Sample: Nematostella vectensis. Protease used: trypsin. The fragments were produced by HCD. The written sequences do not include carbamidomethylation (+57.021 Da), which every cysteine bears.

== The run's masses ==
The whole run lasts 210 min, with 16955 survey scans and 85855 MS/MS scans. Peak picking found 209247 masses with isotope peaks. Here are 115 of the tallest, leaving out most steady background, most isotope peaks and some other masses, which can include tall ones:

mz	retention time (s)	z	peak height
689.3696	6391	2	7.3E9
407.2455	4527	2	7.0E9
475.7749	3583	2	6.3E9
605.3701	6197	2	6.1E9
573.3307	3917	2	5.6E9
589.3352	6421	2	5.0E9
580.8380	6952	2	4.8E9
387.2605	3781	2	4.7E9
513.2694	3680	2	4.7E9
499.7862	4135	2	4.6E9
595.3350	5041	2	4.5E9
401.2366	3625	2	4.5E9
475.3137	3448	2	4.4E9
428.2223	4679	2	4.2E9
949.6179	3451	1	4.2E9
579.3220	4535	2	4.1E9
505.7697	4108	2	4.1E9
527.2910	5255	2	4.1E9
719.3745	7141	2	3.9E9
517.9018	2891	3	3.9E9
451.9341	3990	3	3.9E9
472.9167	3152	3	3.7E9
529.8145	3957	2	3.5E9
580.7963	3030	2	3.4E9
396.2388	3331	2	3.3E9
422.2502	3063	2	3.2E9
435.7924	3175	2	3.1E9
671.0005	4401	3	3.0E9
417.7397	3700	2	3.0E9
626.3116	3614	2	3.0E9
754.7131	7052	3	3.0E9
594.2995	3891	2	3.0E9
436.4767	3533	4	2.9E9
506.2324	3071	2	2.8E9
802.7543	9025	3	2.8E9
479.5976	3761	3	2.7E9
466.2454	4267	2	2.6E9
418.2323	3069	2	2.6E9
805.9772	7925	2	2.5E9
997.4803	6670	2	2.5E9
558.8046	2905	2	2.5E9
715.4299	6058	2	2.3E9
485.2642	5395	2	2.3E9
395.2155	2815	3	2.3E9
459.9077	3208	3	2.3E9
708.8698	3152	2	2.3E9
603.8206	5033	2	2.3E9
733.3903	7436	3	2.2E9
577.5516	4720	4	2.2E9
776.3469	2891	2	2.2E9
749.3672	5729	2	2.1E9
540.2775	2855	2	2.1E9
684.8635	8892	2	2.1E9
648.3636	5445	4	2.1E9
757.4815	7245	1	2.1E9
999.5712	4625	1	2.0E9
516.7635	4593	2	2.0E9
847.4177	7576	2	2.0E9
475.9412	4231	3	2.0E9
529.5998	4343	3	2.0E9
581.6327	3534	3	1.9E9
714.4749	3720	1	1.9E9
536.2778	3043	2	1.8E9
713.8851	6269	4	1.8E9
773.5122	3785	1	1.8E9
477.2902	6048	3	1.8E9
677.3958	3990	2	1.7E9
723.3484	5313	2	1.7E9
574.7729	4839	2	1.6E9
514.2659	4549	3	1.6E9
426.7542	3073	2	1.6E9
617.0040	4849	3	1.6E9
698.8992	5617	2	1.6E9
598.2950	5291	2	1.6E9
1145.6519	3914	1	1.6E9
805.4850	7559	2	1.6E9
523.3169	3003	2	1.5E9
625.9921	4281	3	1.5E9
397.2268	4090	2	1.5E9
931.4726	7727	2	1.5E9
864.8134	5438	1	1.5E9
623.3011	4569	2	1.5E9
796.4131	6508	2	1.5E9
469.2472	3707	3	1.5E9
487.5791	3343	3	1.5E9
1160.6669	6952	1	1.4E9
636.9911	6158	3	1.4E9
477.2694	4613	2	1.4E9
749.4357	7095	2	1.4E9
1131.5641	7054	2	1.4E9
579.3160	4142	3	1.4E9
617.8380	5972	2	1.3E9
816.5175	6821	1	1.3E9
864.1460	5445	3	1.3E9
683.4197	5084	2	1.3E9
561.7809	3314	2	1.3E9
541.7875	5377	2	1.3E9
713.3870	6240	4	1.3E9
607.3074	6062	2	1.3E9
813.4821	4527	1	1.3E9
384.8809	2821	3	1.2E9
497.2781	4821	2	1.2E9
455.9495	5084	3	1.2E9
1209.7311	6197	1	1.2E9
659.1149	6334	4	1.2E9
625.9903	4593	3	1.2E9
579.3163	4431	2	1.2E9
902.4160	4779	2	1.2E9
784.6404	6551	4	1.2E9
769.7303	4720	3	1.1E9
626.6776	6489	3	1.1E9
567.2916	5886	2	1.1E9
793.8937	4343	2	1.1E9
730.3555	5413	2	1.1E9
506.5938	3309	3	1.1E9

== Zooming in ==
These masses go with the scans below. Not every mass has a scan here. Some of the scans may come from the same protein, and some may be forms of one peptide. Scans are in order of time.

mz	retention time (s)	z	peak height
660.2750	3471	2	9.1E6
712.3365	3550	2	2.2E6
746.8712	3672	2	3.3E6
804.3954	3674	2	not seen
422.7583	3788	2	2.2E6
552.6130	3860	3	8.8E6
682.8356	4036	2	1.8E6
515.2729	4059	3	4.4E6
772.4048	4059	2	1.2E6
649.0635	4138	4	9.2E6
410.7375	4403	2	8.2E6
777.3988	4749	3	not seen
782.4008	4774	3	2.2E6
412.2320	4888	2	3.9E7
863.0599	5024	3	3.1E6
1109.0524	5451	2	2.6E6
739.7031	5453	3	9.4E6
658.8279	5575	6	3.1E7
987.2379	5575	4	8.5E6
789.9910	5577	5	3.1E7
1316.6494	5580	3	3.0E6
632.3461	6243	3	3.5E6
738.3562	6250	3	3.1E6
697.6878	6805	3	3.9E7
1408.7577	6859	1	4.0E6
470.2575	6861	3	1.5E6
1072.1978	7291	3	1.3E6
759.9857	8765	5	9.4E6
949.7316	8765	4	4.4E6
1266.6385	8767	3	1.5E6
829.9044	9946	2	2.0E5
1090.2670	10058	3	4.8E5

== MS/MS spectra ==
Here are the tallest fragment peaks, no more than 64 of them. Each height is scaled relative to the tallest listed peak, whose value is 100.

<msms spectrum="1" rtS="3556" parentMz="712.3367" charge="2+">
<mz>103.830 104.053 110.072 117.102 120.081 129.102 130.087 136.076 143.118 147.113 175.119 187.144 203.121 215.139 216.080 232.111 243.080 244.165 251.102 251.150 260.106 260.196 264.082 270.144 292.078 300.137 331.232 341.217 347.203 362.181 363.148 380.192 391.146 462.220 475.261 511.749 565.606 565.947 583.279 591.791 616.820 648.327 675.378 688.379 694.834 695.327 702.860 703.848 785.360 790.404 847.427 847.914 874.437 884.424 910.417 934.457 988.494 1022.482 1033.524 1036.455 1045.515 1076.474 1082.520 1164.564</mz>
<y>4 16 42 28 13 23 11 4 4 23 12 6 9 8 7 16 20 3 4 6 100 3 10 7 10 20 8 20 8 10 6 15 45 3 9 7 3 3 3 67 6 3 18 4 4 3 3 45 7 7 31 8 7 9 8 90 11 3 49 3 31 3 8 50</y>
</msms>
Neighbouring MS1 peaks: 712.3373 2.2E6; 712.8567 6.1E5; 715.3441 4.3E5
Plausible peptides:
- VCMVSGDSIQTAR - 99%
Protein: Calcium-transporting ATPase (NEMVEDRAFT_v1g166010, A7S3H9)
Peaks accounted for: 260.106 (b2); 934.457 (y9); 1164.564 (y11); 1033.524 (y10); 391.146 (b3); 847.427 (y8); 675.378 (y6); 104.053 (imm. M); 232.111 (a2); 175.119 (y1); 264.082 (int(CM-CO)); 292.078 (int(CM)); 475.261 (y4); 347.203 (y3); 790.404 (y7); 363.148 (a3)

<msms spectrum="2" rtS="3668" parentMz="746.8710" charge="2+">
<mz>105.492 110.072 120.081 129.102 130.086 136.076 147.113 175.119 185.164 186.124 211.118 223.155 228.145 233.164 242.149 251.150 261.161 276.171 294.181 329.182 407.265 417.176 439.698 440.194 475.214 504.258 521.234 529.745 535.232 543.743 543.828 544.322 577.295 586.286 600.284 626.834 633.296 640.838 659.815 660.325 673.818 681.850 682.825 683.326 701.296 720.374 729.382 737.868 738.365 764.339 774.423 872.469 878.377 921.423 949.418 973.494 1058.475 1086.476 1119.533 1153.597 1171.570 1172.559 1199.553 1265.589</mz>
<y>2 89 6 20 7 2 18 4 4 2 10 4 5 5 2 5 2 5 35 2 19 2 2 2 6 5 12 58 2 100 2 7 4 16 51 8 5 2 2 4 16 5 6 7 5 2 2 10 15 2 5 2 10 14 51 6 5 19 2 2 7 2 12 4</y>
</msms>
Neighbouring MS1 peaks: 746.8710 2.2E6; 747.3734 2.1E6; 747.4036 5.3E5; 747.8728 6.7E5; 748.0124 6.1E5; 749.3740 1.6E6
Plausible peptides:
- ARFEEMNAHLFK - 99%
Protein: Heat shock protein 70 (NEMVEDRAFT_v1g195315, A7T144)
Peaks accounted for: 543.743 (b9^2); 110.072 (imm. H); 949.418 (b8); 600.284 (b10^2); 294.181 (y2); 129.102 (y1-H2O); 1086.476 (b9); 407.265 (y3); 147.113 (y1); 673.818 (b11^2); 738.365 (precursor-H2O^2 13C); 921.423 (a8); 1199.553 (b10); 878.377 (b7); 737.868 (precursor-H2O^2); 211.118 (b2-NH3); 1171.570 (a10); 130.086 (y1-NH3); 544.322 (y4); 120.081 (imm. F); 475.214 (b8^2); 1058.475 (a9); 233.164 (int(LF-CO)); 251.150 (int(HL)); 276.171 (y2-H2O); 504.258 (b4); 633.296 (b5); 228.145 (b2); 1265.589 (y10); 223.155 (int(HL-CO)); 764.339 (b6); 535.232 (b9-NH3^2); 439.698 (b7^2); 261.161 (int(LF))

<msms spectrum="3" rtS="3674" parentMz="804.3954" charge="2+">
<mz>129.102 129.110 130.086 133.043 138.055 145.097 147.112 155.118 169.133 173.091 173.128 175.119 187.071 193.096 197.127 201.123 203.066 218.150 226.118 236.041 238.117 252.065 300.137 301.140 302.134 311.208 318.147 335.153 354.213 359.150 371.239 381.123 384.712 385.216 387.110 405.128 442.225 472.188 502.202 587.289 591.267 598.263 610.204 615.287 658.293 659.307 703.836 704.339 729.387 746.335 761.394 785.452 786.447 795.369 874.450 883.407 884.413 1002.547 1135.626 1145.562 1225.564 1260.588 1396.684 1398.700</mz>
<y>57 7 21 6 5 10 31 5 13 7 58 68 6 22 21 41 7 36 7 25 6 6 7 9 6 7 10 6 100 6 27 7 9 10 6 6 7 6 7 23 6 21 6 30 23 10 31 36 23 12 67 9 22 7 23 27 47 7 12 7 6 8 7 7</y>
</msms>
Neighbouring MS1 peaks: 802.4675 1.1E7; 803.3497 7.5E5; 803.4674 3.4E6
Plausible peptides:
- SLSDSDKGLLEDEAK isolated at M+1 - 99%
Protein: Calcium-transporting ATPase (NEMVEDRAFT_v1g166010, A7S3H9)
Peaks accounted for: 173.128 (a2); 129.102 (y1-H2O); 201.123 (b2); 704.339 (y6); 218.150 (y2); 703.836 (y13^2); 147.112 (y1); 874.450 (y8); 130.086 (y1-NH3); 1260.588 (b12); 1002.547 (y9); 1145.562 (b11); 795.369 (precursor-NH3^2); 405.128 (int(SDSD)); 591.267 (y5)

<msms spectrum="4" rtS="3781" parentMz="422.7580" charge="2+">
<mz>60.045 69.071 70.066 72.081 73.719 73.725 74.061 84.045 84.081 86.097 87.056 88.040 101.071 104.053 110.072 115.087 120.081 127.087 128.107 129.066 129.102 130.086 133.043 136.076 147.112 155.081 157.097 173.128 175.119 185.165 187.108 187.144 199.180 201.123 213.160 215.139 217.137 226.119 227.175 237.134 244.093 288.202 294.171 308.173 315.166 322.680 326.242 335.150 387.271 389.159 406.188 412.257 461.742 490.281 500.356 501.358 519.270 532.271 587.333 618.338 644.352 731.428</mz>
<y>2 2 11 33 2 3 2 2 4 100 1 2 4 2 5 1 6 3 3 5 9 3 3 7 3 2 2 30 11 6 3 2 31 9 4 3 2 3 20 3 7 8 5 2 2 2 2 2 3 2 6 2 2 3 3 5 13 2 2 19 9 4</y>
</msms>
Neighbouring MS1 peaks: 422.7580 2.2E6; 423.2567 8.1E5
Plausible peptides:
- ILVLACR - 99%
Protein: Calcium-transporting ATPase (NEMVEDRAFT_v1g166010, A7S3H9)
Peaks accounted for: 86.097 (imm. L/I); 72.081 (imm. V); 199.180 (a2); 227.175 (b2); 618.338 (y5); 519.270 (y4); 175.119 (y1); 406.188 (y3); 185.165 (int(LV-CO)); 213.160 (int(LV)); 731.428 (y6); 133.043 (imm. C(cam)); 389.159 (y3-NH3); 326.242 (b3); 335.150 (y2)

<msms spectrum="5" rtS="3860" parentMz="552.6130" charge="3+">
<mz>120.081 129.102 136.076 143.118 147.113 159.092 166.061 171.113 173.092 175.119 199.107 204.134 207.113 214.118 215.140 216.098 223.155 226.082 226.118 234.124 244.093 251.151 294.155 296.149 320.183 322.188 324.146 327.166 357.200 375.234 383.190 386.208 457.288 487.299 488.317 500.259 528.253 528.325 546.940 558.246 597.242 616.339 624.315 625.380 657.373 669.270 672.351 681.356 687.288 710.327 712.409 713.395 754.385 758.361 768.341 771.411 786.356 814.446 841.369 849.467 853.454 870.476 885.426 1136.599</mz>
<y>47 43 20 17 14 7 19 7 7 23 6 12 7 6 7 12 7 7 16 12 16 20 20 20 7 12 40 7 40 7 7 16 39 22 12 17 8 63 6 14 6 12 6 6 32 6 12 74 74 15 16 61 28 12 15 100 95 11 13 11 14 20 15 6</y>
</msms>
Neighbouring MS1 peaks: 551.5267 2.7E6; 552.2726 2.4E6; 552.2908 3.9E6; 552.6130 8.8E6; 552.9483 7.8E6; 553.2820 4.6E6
Plausible peptides:
- HWSFEVVNEAGRPK - 99%
Protein: Heat shock protein 70 (NEMVEDRAFT_v1g195315, A7T144)
Peaks accounted for: 771.411 (y7); 786.356 (b6); 687.288 (b5); 528.325 (y5); 120.081 (imm. F); 129.102 (y1-H2O); 324.146 (b2); 457.288 (y4); 657.373 (y6); 754.385 (y7-NH3); 870.476 (y8); 296.149 (a2); 386.208 (y7^2); 244.093 (int(NE)); 885.426 (b7); 768.341 (b6-H2O); 558.246 (b4); 147.113 (y1); 853.454 (y8-NH3); 216.098 (int(NE-CO)); 758.361 (a6); 159.092 (imm. W); 226.082 (int(NE-H2O)); 320.183 (y6-H2O^2); 214.118 (int(VN)); 546.940 (precursor-NH3^3)

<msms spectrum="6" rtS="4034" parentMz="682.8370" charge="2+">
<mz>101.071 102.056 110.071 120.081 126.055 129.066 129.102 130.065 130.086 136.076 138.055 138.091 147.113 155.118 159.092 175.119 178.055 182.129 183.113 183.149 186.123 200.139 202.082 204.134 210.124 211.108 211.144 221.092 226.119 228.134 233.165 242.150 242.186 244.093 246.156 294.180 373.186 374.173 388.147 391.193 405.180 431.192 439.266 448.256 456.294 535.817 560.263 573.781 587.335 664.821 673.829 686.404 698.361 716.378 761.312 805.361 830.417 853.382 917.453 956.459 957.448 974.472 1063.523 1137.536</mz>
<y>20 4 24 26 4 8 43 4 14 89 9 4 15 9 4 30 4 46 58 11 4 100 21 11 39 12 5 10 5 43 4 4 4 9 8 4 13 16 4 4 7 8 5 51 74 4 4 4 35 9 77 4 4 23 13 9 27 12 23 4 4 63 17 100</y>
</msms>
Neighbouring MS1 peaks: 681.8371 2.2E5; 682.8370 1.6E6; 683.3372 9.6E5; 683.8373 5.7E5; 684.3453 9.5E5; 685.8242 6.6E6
Plausible peptides:
- QVYGSNEMPLAR - 99%
Protein: Calcium-transporting ATPase (NEMVEDRAFT_v1g166010, A7S3H9)
Peaks accounted for: 1137.536 (y10); 200.139 (a2); 136.076 (imm. Y); 673.829 (precursor-H2O^2); 456.294 (y4); 974.472 (y9); 228.134 (b2); 210.124 (b2-H2O); 587.335 (y5); 175.119 (y1); 830.417 (y7); 917.453 (y8); 716.378 (y6); 202.082 (int(SN)); 101.071 (a1); 374.173 (b3-NH3); 761.312 (b7-NH3); 373.186 (b3-H2O); 211.108 (b2-NH3); 183.149 (int(PL-CO)); 221.092 (int(YG)); 244.093 (int(NE)); 431.192 (b4-NH3); 246.156 (y2); 439.266 (y4-NH3); 211.144 (int(PL)); 102.056 (imm. E); 957.448 (y9-NH3); 391.193 (b3); 560.263 (y10-H2O^2); 698.361 (y6-H2O); 956.459 (y9-H2O); 388.147 (int(GSNE))

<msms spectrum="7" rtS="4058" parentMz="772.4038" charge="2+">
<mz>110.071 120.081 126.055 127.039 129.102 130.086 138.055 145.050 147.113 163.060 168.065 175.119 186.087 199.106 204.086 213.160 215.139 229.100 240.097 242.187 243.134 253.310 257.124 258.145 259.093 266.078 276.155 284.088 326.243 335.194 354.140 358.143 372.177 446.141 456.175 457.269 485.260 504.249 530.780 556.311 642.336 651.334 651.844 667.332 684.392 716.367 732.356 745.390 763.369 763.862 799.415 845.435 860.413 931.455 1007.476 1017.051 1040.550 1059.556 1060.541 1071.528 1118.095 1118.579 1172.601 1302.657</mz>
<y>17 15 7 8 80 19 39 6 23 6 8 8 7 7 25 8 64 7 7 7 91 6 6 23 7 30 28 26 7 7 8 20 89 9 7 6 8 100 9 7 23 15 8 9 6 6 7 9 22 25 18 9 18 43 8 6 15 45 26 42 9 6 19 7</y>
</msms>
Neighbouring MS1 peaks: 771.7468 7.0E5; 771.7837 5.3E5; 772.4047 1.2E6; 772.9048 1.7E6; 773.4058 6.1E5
Plausible peptides:
- LEEIKADLQPMEK - 99%
Protein: Calcium uniporter protein (NEMVEDRAFT_v1g227549, A7SWC7)
Peaks accounted for: 504.249 (y4); 243.134 (b2); 372.177 (b3); 129.102 (y1-H2O); 215.139 (a2); 1059.556 (y9); 931.455 (y8); 276.155 (y2); 258.145 (y2-H2O); 147.113 (y1); 642.336 (y11-H2O^2); 358.143 (int(PME)); 130.086 (y1-NH3); 860.413 (y7); 799.415 (b7); 651.334 (y11^2); 1040.550 (b9); 745.390 (y6); 485.260 (b4); 229.100 (int(PM)); 242.187 (int(IK)); 259.093 (int(EE)); 684.392 (b6)

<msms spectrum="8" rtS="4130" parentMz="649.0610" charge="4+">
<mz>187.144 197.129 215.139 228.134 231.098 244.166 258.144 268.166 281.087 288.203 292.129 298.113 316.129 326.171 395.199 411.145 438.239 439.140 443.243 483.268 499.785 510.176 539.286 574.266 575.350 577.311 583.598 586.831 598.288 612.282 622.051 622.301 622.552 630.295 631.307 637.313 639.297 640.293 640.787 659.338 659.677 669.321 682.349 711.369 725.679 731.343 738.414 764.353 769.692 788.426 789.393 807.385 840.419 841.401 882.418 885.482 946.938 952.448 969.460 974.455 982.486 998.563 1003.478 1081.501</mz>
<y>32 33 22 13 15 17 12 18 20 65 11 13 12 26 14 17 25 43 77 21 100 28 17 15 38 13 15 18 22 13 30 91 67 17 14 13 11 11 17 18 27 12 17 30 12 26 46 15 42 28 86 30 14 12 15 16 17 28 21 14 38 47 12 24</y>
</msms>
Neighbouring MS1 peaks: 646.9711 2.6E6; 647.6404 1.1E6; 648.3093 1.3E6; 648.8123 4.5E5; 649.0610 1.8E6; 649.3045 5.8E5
Plausible peptides:
- ATLDWLEHNQSAEKEEIDAHQK isolated at M+1 - 85%
- other - 15%
Protein: Heat shock protein 70 (NEMVEDRAFT_v1g195315, A7T144)
Peaks accounted for: 769.692 (y19^3); 711.369 (y6); 807.385 (y20^3); 731.343 (y18^3); 598.288 (y5); 483.268 (y4); 969.460 (y8); 268.166 (b3-H2O); 682.349 (b6-H2O); 946.938 (y16^2); 882.418 (y15^2); 395.199 (y3-NH3); 840.419 (y7); 669.321 (y17^3); 258.144 (y2-NH3); 1003.478 (y17^2); 639.297 (b11-H2O^2)

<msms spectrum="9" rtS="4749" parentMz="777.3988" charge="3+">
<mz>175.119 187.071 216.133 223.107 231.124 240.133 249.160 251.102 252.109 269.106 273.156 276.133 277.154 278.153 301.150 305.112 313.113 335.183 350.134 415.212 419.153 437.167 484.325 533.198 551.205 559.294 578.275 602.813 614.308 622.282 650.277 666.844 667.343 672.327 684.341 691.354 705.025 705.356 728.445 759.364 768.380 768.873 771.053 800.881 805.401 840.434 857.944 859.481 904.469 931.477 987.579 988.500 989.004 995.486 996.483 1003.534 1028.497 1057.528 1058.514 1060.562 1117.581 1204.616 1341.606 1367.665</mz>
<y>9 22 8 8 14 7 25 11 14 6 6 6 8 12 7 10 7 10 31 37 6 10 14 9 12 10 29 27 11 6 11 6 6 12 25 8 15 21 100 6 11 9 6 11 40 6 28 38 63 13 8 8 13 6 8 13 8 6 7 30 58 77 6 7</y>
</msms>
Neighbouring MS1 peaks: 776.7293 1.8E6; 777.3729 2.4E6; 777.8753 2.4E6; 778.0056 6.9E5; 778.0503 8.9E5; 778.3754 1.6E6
Plausible peptides:
- SKHNFPIGDESEKMPFPVIR isolated at M+2 - 99%
Protein: fumarate hydratase (NEMVEDRAFT_v1g237597, A7SYK1)
Peaks accounted for: 728.445 (y6); 859.481 (y7); 857.944 (y15^2); 705.356 (y18^3 13C); 705.025 (y18^3); 484.325 (y4); 931.477 (y16^2); 989.004 (y17^2 13C); 614.308 (b5); 800.881 (b14^2); 335.183 (b3-H2O); 175.119 (y1); 988.500 (y17^2); 216.133 (b2); 996.483 (b9); 987.579 (y8); 667.343 (y11^2 13C); 666.844 (y11^2); 771.053 (precursor-NH3^3); 1341.606 (b12)

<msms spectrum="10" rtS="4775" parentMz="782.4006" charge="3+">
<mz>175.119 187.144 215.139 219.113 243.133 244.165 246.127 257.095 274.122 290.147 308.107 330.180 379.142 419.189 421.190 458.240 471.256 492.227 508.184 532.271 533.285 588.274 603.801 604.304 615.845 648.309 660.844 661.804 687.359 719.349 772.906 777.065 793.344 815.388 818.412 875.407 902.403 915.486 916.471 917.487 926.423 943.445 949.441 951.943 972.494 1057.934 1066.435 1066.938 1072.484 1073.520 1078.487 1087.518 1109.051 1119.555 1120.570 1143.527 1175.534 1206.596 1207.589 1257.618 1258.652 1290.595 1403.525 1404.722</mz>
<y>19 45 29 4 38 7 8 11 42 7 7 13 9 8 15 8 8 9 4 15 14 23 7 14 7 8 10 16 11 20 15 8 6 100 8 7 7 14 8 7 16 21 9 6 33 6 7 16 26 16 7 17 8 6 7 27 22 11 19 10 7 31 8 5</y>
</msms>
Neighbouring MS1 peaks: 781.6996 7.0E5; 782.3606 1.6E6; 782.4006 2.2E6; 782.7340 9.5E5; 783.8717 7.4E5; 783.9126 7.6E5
Plausible peptides:
- KAAAEVNKEFGLDGPVADNIMR - 99%
Protein: fumarate hydratase (NEMVEDRAFT_v1g237597, A7SYK1)
Peaks accounted for: 972.494 (y9); 719.349 (y6); 175.119 (y1); 1087.518 (y10); 1073.520 (y20^2); 533.285 (y4); 687.359 (b13^2); 1257.618 (y12); 458.240 (y8^2); 648.309 (y5); 471.256 (b5); 1109.051 (y21^2); 818.412 (y7)

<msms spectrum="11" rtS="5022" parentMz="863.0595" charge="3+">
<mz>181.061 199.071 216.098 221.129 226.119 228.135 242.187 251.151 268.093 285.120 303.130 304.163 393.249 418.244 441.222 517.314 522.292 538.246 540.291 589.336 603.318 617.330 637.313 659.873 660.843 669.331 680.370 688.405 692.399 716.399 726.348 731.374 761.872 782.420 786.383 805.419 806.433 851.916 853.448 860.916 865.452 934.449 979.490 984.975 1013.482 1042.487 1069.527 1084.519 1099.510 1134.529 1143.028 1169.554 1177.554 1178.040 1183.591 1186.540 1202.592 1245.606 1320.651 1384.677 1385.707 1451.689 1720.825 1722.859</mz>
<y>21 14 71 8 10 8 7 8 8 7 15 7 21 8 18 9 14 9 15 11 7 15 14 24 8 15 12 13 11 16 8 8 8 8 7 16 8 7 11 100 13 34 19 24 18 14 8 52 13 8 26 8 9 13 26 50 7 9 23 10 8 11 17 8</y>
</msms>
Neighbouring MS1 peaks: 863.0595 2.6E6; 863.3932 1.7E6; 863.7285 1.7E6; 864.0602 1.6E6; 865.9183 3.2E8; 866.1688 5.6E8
Plausible peptides:
- SQSSNDTFPTAMHVACAIEVHER - 99%
Protein: fumarate hydratase (NEMVEDRAFT_v1g237597, A7SYK1)
Peaks accounted for: 860.916 (y15^2); 216.098 (b2); 1084.519 (y9); 1186.540 (y21^2); 934.449 (y16^2); 1183.591 (y10); 1143.028 (y20^2); 984.975 (y17^2); 1320.651 (y11); 1013.482 (y8); 441.222 (y3); 1720.825 (y15); 540.291 (y4); 669.331 (y5); 303.130 (b3); 199.071 (b2-NH3); 637.313 (int(PTAMHV)); 1042.487 (y18^2); 1178.040 (y21-NH3^2); 1099.510 (y19^2); 853.448 (y7); 1451.689 (y12); 538.246 (int(PTAMH)); 726.348 (y12^2); 761.872 (y13^2); 782.420 (y6); 304.163 (y2); 285.120 (b3-H2O); 851.916 (y15-H2O^2)

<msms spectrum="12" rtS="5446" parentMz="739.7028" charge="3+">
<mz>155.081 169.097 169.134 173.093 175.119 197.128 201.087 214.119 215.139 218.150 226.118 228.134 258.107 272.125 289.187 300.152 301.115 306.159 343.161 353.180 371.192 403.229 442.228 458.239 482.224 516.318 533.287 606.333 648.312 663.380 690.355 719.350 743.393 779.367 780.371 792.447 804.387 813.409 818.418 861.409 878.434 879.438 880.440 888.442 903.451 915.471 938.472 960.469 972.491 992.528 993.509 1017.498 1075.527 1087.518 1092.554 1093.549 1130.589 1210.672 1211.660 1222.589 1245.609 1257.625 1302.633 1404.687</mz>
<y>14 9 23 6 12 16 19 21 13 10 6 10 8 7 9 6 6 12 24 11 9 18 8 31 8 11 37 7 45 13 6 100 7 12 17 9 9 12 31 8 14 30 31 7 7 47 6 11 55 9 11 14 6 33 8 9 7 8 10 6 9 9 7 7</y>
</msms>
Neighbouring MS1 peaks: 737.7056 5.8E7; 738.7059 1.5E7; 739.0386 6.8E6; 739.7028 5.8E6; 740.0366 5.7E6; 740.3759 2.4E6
Against scan 10, this peptide measures about 128.09 Da lighter. The peaks in common include scan 10's y4, y5, y6, y7, y8^2, y9, y10 and y12. Moved by the same mass: scan 10's b5 to 343.161 (b4 here).
Plausible peptides:
- AAAEVNKEFGLDGPVADNIMR - 99%
Protein: fumarate hydratase (NEMVEDRAFT_v1g237597, A7SYK1)
Peaks accounted for: 719.350 (y6); 972.491 (y9); 915.471 (y8); 648.312 (y5); 533.287 (y4); 1087.518 (y10); 818.418 (y7); 458.239 (y8^2); 879.438 (y16-H2O^2); 343.161 (b4); 169.134 (int(PV-CO)); 214.119 (b3); 201.087 (int(AE)); 197.128 (int(PV)); 1017.498 (b10); 155.081 (int(GP)); 175.119 (y1); 306.159 (y2); 813.409 (b8); 960.469 (b9); 228.134 (int(NI)); 371.192 (int(AAEV)); 1257.625 (y12); 1245.609 (b12); 442.228 (b5); 888.442 (y16^2); 1302.633 (b13); 272.125 (int(AAE)); 1130.589 (b11); 1404.687 (y13); 300.152 (int(AEV)); 173.093 (int(AE-CO)); 301.115 (int(ADN))

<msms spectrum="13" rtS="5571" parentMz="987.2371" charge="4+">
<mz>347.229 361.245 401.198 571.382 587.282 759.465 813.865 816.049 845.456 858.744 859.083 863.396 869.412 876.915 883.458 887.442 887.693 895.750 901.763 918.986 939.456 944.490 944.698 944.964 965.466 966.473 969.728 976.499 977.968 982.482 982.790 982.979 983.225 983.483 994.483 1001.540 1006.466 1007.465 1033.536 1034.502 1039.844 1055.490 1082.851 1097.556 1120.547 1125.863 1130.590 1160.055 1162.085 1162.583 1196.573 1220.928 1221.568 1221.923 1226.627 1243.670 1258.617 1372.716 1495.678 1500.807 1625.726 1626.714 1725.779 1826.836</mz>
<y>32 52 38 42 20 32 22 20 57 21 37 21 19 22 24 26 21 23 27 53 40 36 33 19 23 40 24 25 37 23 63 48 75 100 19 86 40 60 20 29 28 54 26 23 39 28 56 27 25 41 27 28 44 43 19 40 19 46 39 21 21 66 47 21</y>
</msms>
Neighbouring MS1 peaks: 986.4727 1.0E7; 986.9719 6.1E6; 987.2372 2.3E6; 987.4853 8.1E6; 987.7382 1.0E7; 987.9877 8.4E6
Plausible peptides:
- ATLDWLEHNQSAEKEEIDAHQKELEGVCNPIITK - 99%
Protein: Heat shock protein 70 (NEMVEDRAFT_v1g195315, A7T144)
Peaks accounted for: 983.483 (precursor-NH3^4 13C2); 1001.540 (y9); 983.225 (precursor-NH3^4 13C); 845.456 (y7); 1130.590 (y10); 1055.490 (b18^2); 918.986 (y16^2); 361.245 (y3); 982.979 (precursor-NH3^4); 1372.716 (y12); 571.382 (y5); 1162.583 (y20^2 13C); 1243.670 (y11); 966.473 (b8); 939.456 (b24^3); 1120.547 (y29^3); 1495.678 (b13); 401.198 (b4); 859.083 (b22^3 13C); 1034.502 (b27^3); 1220.928 (y31^3); 1125.863 (b29^3); 1039.844 (y27^3); 901.763 (b23^3); 1082.851 (y28^3); 1162.085 (y20^2); 976.499 (y17^2); 883.458 (y15^2); 982.482 (b25^3); 1097.556 (y19^2); 876.915 (b15^2); 858.744 (b22^3); 1500.807 (y13); 587.282 (b5); 816.049 (b21^3); 1226.627 (y11-NH3); 1258.617 (y32^3)

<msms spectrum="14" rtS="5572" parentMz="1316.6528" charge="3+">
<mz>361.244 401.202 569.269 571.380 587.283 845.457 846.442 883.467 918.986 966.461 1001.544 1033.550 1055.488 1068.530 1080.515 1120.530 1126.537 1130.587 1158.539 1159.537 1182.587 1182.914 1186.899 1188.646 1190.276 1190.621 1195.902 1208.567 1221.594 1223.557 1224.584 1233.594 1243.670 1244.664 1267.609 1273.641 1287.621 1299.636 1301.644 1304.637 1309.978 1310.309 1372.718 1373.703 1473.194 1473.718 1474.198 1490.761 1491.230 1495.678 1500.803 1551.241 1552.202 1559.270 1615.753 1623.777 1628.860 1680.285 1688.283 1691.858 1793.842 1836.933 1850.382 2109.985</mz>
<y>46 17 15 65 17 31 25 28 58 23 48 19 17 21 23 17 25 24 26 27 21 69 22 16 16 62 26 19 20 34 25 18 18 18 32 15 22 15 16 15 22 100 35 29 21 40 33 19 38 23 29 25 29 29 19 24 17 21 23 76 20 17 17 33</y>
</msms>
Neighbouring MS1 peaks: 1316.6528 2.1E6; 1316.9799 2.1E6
Plausible peptides:
- ATLDWLEHNQSAEKEEIDAHQKELEGVCNPIITK isolated at M+2 - 99%
Protein: Heat shock protein 70 (NEMVEDRAFT_v1g195315, A7T144)
Peaks accounted for: 1310.309 (precursor-NH3^3); 571.380 (y5); 918.986 (y16^2); 1001.544 (y9); 361.244 (y3); 1372.718 (y12); 1223.557 (b21^2); 2109.985 (b18); 845.457 (y7); 1559.270 (y27^2); 1500.803 (y13); 883.467 (y15^2); 1159.537 (b20^2); 1551.241 (b27^2); 1130.587 (y10); 1623.777 (b14); 966.461 (b8); 1080.515 (b9); 1688.283 (b29^2); 1495.678 (b13); 1287.621 (b22^2); 1309.978 (precursor-H2O^3); 1473.194 (b25^2); 1208.567 (b10); 1244.664 (y11 13C); 1243.670 (y11); 401.202 (b4); 587.283 (b5); 1628.860 (y14); 1055.488 (b18^2); 569.269 (b5-H2O)

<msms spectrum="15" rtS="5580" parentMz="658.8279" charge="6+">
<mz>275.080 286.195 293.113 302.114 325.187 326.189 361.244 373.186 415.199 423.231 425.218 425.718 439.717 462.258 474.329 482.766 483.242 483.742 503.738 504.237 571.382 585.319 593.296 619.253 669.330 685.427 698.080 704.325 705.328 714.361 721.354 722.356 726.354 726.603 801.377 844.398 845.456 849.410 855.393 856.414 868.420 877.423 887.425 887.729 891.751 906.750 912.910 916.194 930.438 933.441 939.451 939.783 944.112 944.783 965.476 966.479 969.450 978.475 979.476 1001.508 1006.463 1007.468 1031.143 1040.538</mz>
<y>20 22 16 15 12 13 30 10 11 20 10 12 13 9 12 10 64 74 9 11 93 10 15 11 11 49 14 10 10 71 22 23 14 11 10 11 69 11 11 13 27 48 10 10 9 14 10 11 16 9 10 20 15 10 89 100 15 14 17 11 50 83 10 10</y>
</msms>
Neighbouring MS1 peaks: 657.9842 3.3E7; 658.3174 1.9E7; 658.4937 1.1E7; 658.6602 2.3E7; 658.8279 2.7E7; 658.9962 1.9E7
Plausible peptides:
- ATLDWLEHNQSAEKEEIDAHQKELEGVCNPIITK isolated at M+2 - 55%
- other - 45%
Protein: Heat shock protein 70 (NEMVEDRAFT_v1g195315, A7T144), if the peptide is right
Peaks accounted for: 966.479 (b8); 571.382 (y5); 483.742 (b8^2); 845.456 (y7); 685.427 (y6); 361.244 (y3); 286.195 (y5^2); 423.231 (y7^2); 939.783 (b24^3 13C); 325.187 (int(NPI)); 474.329 (y4); 415.199 (int(LDW)); 939.451 (b24^3)

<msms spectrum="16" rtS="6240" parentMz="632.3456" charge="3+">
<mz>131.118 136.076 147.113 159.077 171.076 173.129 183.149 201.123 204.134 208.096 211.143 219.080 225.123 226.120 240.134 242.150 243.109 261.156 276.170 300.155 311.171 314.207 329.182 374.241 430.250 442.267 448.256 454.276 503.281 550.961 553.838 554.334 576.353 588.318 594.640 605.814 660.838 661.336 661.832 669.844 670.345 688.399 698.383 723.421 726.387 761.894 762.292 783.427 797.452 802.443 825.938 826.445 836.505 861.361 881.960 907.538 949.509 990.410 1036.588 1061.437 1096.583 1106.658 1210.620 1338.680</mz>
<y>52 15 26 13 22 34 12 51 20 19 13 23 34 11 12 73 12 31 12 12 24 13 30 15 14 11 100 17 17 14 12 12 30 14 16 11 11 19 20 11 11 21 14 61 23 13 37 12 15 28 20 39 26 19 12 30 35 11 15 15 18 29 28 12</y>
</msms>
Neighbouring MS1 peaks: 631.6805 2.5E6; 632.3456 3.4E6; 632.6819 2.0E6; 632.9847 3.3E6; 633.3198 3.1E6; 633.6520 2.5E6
Plausible peptides:
- IQSLLQNFFNGKELNK isolated at M+2 - 99%
Protein: Heat shock protein 70 (NEMVEDRAFT_v1g195315, A7T144)
Peaks accounted for: 242.150 (b2); 826.445 (y14^2); 949.509 (y8); 225.123 (b2-NH3); 261.156 (y2); 329.182 (b3); 1210.620 (y10); 802.443 (y7); 147.113 (y1); 311.171 (b3-H2O); 726.387 (y12^2); 688.399 (y6); 661.832 (y11-NH3^2 13C); 661.336 (y11-NH3^2); 1096.583 (y9); 503.281 (y4); 797.452 (b7); 374.241 (y3); 314.207 (int(SLL)); 881.960 (y15-NH3^2); 1338.680 (y11); 660.838 (y11-H2O^2); 605.814 (y10^2); 670.345 (y11^2 13C); 442.267 (b4); 669.844 (y11^2)

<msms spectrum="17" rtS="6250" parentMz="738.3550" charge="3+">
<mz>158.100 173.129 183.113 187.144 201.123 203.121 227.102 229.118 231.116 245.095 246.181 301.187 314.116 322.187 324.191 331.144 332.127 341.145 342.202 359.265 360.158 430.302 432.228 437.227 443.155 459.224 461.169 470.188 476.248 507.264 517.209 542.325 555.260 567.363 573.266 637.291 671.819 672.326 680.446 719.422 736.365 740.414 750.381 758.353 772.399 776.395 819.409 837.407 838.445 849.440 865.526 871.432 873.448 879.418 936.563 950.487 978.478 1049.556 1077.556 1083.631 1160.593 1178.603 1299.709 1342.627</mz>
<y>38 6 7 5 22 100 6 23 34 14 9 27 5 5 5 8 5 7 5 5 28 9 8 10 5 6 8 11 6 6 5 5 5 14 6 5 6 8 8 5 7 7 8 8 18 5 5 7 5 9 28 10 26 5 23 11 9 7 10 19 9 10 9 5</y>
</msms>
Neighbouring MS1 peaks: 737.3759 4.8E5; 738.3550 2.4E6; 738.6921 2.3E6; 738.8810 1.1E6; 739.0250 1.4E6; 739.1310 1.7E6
Plausible peptides:
- CGLGELQLPENEPGSSIMPGK - 90%
Protein: fumarate hydratase (NEMVEDRAFT_v1g237597, A7SYK1)
Peaks accounted for: 301.187 (y3); 873.448 (y9); 950.487 (b9-H2O); 437.227 (y9^2); 871.432 (b8); 758.353 (b7); 672.326 (y13^2 13C); 432.228 (y4); 331.144 (b3); 671.819 (y13^2); 517.209 (b5); 1342.627 (y13); 776.395 (y8)

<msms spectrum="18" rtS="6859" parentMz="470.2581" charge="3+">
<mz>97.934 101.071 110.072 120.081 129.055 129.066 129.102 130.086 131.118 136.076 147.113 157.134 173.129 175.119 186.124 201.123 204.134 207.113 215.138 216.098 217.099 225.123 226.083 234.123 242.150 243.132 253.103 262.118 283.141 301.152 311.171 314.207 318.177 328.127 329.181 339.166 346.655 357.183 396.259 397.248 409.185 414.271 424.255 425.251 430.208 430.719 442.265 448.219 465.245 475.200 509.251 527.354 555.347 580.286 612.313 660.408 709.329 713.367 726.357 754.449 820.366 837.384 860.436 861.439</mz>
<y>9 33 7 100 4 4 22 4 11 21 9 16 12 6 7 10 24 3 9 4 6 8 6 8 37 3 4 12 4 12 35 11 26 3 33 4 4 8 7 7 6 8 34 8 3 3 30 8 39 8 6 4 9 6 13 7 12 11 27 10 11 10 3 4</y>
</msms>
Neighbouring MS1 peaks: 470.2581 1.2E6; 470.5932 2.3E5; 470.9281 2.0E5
Plausible peptides:
- IQSLLQNFFNGK - 99%
Protein: Heat shock protein 70 (NEMVEDRAFT_v1g195315, A7T144)
Peaks accounted for: 120.081 (imm. F); 465.245 (y4); 242.150 (b2); 311.171 (b3-H2O); 424.255 (b4-H2O); 101.071 (imm. Q); 329.181 (b3); 442.265 (b4); 726.357 (y6); 318.177 (y3); 204.134 (y2); 129.102 (y1-H2O); 612.313 (y5); 301.152 (y3-NH3); 709.329 (y6-NH3); 173.129 (int(SL-CO)); 262.118 (int(NF)); 314.207 (int(SLL)); 201.123 (int(SL)); 837.384 (y7-NH3); 147.113 (y1); 555.347 (b5); 234.123 (int(NF-CO)); 225.123 (b2-NH3); 448.219 (y4-NH3); 414.271 (a4); 186.124 (y2-H2O); 409.185 (int(NFF)); 130.086 (y1-NH3); 216.098 (int(QS)); 527.354 (a5)

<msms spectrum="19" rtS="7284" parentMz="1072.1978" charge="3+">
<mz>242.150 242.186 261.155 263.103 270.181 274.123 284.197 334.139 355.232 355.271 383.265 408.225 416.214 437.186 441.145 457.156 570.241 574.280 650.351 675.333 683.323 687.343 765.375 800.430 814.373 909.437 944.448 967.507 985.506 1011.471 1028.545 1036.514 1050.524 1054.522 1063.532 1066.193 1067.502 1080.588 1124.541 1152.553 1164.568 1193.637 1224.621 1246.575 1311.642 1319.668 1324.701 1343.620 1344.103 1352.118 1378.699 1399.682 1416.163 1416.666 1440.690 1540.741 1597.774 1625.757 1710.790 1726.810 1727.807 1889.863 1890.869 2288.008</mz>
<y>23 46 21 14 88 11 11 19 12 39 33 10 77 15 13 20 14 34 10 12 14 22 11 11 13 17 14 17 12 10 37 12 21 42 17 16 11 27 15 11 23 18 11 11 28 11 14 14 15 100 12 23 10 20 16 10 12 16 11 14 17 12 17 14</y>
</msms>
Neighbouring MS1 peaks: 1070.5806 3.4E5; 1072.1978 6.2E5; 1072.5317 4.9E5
Plausible peptides:
- VGILKPDEDILMYTGQEFNSYIRDPDGK isolated at M+1 - 99%
Protein: Calcium-transporting ATPase (NEMVEDRAFT_v1g166010, A7S3H9)
Peaks accounted for: 1352.118 (y23^2); 270.181 (b3); 416.214 (y4); 242.186 (a3); 355.271 (a4); 574.280 (y10-NH3^2); 383.265 (b4); 1311.642 (y11); 1080.588 (b10); 1399.682 (b24^2); 1164.568 (y10); 687.343 (y6); 1050.524 (y9); 1416.666 (y24^2 13C); 457.156 (int(PDED)); 1727.807 (y15 13C); 1890.869 (y16 13C); 967.507 (b9); 1440.690 (y12); 1625.757 (y14); 1066.193 (precursor-NH3^3); 1324.701 (b12); 570.241 (int(PDEDI)); 1343.620 (y23-NH3^2); 1726.810 (y15); 683.323 (int(PDEDIL)); 1889.863 (y16); 1067.502 (y18^2); 284.197 (int(GIL)); 800.430 (y7); 1416.163 (y24^2)

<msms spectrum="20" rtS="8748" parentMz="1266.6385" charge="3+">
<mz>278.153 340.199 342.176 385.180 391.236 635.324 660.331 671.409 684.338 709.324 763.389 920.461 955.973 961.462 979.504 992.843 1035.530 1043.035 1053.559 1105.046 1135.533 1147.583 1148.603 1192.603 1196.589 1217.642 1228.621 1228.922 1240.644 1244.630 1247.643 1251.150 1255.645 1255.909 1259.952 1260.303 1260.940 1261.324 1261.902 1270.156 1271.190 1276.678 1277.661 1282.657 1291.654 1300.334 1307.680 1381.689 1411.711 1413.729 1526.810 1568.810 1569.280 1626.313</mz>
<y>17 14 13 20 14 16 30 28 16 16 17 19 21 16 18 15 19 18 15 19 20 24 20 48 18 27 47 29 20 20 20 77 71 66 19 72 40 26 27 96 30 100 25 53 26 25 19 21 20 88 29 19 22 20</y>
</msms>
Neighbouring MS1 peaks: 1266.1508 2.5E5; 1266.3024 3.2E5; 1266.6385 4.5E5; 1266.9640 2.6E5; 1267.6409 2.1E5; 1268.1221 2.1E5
Plausible peptides:
- LPFTSNPNKFEGLAAHDAMVELHGALNVIACSLMK isolated at M+2 - 75%
- LPFTSNPN[Deamidated]KFEGLAAHDAMVELHGALNVIACSLMK isolated at M+1 - 10%
Protein: fumarate hydratase (NEMVEDRAFT_v1g237597, A7SYK1)
Fragments explained for the leading candidate: 1276.678 (y12); 1413.729 (y13); 1260.303 (precursor-NH3^3); 660.331 (b6); 1526.810 (y14); 955.973 (b18^2); 1135.533 (b21^2); 1148.603 (y10); 1035.530 (y9); 1568.810 (y29^2); 1259.952 (precursor-H2O^3); 920.461 (b17^2); 1105.046 (y20^2); 278.153 (y2); 709.324 (y6); 340.199 (b3-H2O); 391.236 (y3)

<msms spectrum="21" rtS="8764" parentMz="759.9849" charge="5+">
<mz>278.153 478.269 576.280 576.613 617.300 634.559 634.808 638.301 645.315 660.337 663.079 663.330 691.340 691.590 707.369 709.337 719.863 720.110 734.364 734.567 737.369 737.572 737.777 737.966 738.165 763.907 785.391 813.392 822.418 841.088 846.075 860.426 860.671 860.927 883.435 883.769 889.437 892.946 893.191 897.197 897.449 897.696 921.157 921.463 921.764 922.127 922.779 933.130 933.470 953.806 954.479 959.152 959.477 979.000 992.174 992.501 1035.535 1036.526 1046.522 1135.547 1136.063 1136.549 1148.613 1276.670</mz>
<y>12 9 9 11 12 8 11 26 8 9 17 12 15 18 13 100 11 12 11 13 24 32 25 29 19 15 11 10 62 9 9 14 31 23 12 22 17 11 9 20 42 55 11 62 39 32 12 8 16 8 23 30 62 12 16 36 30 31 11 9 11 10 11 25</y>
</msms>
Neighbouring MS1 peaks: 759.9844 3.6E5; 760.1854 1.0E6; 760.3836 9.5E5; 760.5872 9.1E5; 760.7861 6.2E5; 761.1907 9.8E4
Plausible peptides:
- LPFTSNPNKFEGLAAHDAMVELHGALNVIACSLMK - 90%
Protein: fumarate hydratase (NEMVEDRAFT_v1g237597, A7SYK1)
Peaks accounted for: 709.337 (y6); 822.418 (y7); 992.501 (b28^3 13C); 737.572 (y34^5 13C); 1036.526 (y19^2); 1035.535 (y9); 959.152 (b27^3); 638.301 (y5); 737.777 (y34^5 13C2); 1276.670 (y12); 737.369 (y34^5); 883.769 (b25^3 13C); 933.470 (y26^3 13C); 992.174 (b28^3); 763.907 (y14^2); 691.340 (y19^3); 707.369 (y13^2); 883.435 (b25^3); 979.000 (y18^2); 278.153 (y2); 1148.613 (y10); 1135.547 (b21^2); 478.269 (y4); 660.337 (b6); 841.088 (y24^3); 933.130 (y26^3)

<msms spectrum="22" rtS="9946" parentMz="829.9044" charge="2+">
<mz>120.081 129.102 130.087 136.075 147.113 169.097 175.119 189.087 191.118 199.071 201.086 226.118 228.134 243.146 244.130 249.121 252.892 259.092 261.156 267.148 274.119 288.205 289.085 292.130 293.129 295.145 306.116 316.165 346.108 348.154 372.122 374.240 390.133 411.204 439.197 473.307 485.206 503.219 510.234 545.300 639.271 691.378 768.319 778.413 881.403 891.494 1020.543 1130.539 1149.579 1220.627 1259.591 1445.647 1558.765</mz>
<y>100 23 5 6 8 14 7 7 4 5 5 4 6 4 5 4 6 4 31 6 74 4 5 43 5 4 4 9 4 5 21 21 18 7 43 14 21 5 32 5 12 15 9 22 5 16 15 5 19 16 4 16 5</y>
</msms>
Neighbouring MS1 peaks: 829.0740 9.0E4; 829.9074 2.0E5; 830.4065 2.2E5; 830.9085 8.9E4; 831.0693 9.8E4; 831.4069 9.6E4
Plausible peptides:
- [Carbamyl]-TFFAEEISSMVLNK - 90%
Protein: Heat shock protein 70 (NEMVEDRAFT_v1g195315, A7T144)
Peaks accounted for: 120.081 (imm. F); 274.119 (b2-H2O); 292.130 (b2); 439.197 (b3); 510.234 (b4); 261.156 (y2); 129.102 (y1-H2O); 778.413 (y7); 374.240 (y3); 1149.579 (y10); 1220.627 (y11); 891.494 (y8); 1020.543 (y9); 691.378 (y6); 473.307 (y4); 639.271 (b5); 768.319 (b6); 147.113 (y1); 411.204 (a3); 267.148 (int(FF-CO)); 228.134 (int(LN)); 348.154 (int(FAE)); 244.130 (y2-NH3); 130.087 (y1-NH3); 201.086 (int(AE)); 881.403 (b7); 259.092 (int(EE)); 295.145 (int(FF)); 243.146 (y2-H2O)

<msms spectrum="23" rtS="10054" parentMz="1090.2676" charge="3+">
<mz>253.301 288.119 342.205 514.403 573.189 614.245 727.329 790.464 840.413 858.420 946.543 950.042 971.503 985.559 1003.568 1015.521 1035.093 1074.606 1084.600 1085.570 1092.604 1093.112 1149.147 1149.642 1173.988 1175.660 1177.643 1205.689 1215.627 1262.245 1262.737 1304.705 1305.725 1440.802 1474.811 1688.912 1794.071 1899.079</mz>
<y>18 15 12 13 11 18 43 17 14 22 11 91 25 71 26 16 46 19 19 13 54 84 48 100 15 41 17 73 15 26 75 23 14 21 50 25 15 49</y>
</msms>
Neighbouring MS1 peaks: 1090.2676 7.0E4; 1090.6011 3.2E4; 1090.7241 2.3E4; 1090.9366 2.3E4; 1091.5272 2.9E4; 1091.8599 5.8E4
Plausible peptides:
- SEATQDLLLLDVAPLTLGLETAGGVMTAAIKR isolated at M+1 - 99%
Protein: Heat shock protein 70 (NEMVEDRAFT_v1g195315, A7T144)
Peaks accounted for: 1149.642 (y23^2 13C); 950.042 (y19^2); 1093.112 (y22^2 13C); 1262.737 (y25^2 13C); 1205.689 (y24^2); 985.559 (y20^2); 1092.604 (y22^2); 1474.811 (y15); 1899.079 (y19); 1149.147 (y23^2); 1035.093 (y21^2); 727.329 (b7-H2O); 1175.660 (y12); 1262.245 (y25^2); 1003.568 (y10); 1688.912 (y17); 971.503 (b9); 1304.705 (y13); 858.420 (b8); 1084.600 (b10); 1074.606 (y11); 614.245 (b6-H2O); 790.464 (y7); 288.119 (b3); 840.413 (b8-H2O); 342.205 (int(DLL)); 946.543 (y9)

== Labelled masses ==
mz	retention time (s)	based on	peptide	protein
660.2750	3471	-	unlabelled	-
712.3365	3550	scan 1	VCMVSGDSIQTAR	Calcium-transporting ATPase (A7S3H9)
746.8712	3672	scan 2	ARFEEMNAHLFK	Heat shock protein 70 (A7T144)
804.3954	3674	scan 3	SLSDSDKGLLEDEAK isolated at M+1	Calcium-transporting ATPase (A7S3H9)
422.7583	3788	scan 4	ILVLACR	Calcium-transporting ATPase (A7S3H9)
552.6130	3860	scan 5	HWSFEVVNEAGRPK	Heat shock protein 70 (A7T144)
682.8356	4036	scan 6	QVYGSNEMPLAR	Calcium-transporting ATPase (A7S3H9)
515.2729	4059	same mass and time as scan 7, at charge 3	LEEIKADLQPMEK	Calcium uniporter protein (A7SWC7)
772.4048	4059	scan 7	LEEIKADLQPMEK	Calcium uniporter protein (A7SWC7)
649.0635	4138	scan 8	ATLDWLEHNQSAEKEEIDAHQK isolated at M+1	Heat shock protein 70 (A7T144)
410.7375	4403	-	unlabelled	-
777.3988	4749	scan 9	SKHNFPIGDESEKMPFPVIR isolated at M+2	fumarate hydratase (A7SYK1)
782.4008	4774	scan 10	KAAAEVNKEFGLDGPVADNIMR	fumarate hydratase (A7SYK1)
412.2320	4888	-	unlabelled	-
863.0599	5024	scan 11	SQSSNDTFPTAMHVACAIEVHER	fumarate hydratase (A7SYK1)
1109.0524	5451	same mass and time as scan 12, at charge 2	AAAEVNKEFGLDGPVADNIMR	fumarate hydratase (A7SYK1)
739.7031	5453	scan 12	AAAEVNKEFGLDGPVADNIMR	fumarate hydratase (A7SYK1)
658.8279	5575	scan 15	ATLDWLEHNQSAEKEEIDAHQKELEGVCNPIITK isolated at M+2 (uncertain)	Heat shock protein 70 (A7T144), if the peptide is right
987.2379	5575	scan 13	ATLDWLEHNQSAEKEEIDAHQKELEGVCNPIITK	Heat shock protein 70 (A7T144)
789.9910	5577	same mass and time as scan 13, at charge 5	ATLDWLEHNQSAEKEEIDAHQKELEGVCNPIITK	Heat shock protein 70 (A7T144)
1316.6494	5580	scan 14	ATLDWLEHNQSAEKEEIDAHQKELEGVCNPIITK isolated at M+2	Heat shock protein 70 (A7T144)
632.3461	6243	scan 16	IQSLLQNFFNGKELNK isolated at M+2	Heat shock protein 70 (A7T144)
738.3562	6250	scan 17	CGLGELQLPENEPGSSIMPGK	fumarate hydratase (A7SYK1)
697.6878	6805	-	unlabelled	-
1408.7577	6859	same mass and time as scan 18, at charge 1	IQSLLQNFFNGK	Heat shock protein 70 (A7T144)
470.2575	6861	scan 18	IQSLLQNFFNGK	Heat shock protein 70 (A7T144)
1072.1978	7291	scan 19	VGILKPDEDILMYTGQEFNSYIRDPDGK isolated at M+1	Calcium-transporting ATPase (A7S3H9)
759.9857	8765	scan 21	LPFTSNPNKFEGLAAHDAMVELHGALNVIACSLMK	fumarate hydratase (A7SYK1)
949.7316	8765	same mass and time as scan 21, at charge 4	LPFTSNPNKFEGLAAHDAMVELHGALNVIACSLMK	fumarate hydratase (A7SYK1)
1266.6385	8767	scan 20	LPFTSNPNKFEGLAAHDAMVELHGALNVIACSLMK isolated at M+2 (uncertain)	fumarate hydratase (A7SYK1)
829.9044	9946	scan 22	[Carbamyl]-TFFAEEISSMVLNK	Heat shock protein 70 (A7T144)
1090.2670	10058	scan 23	SEATQDLLLLDVAPLTLGLETAGGVMTAAIKR isolated at M+1	Heat shock protein 70 (A7T144)

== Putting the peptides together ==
- Scans 1, 3, 4, 6 and 19: 5 peptides of Calcium-transporting ATPase (NEMVEDRAFT_v1g166010, A7S3H9). These scans cover residues 69-80, 584-605, 640-652 and 658-685 of its 1075 residues.
- Scans 2, 5, 8, 13, 14, 16, 18, 22 and 23: 8 peptides of Heat shock protein 70 (NEMVEDRAFT_v1g195315, A7T144). These scans cover residues 89-102, 113-126, 300-311, 347-362, 386-417 and 577-610 of its 653 residues. Scan 15 may belong here too.
- Scans 9, 10, 11, 12, 17, 20 and 21: 6 peptides of fumarate hydratase (NEMVEDRAFT_v1g237597, A7SYK1). These scans cover residues 63-82, 89-110, 172-194, 291-325 and 339-359 of its 498 residues.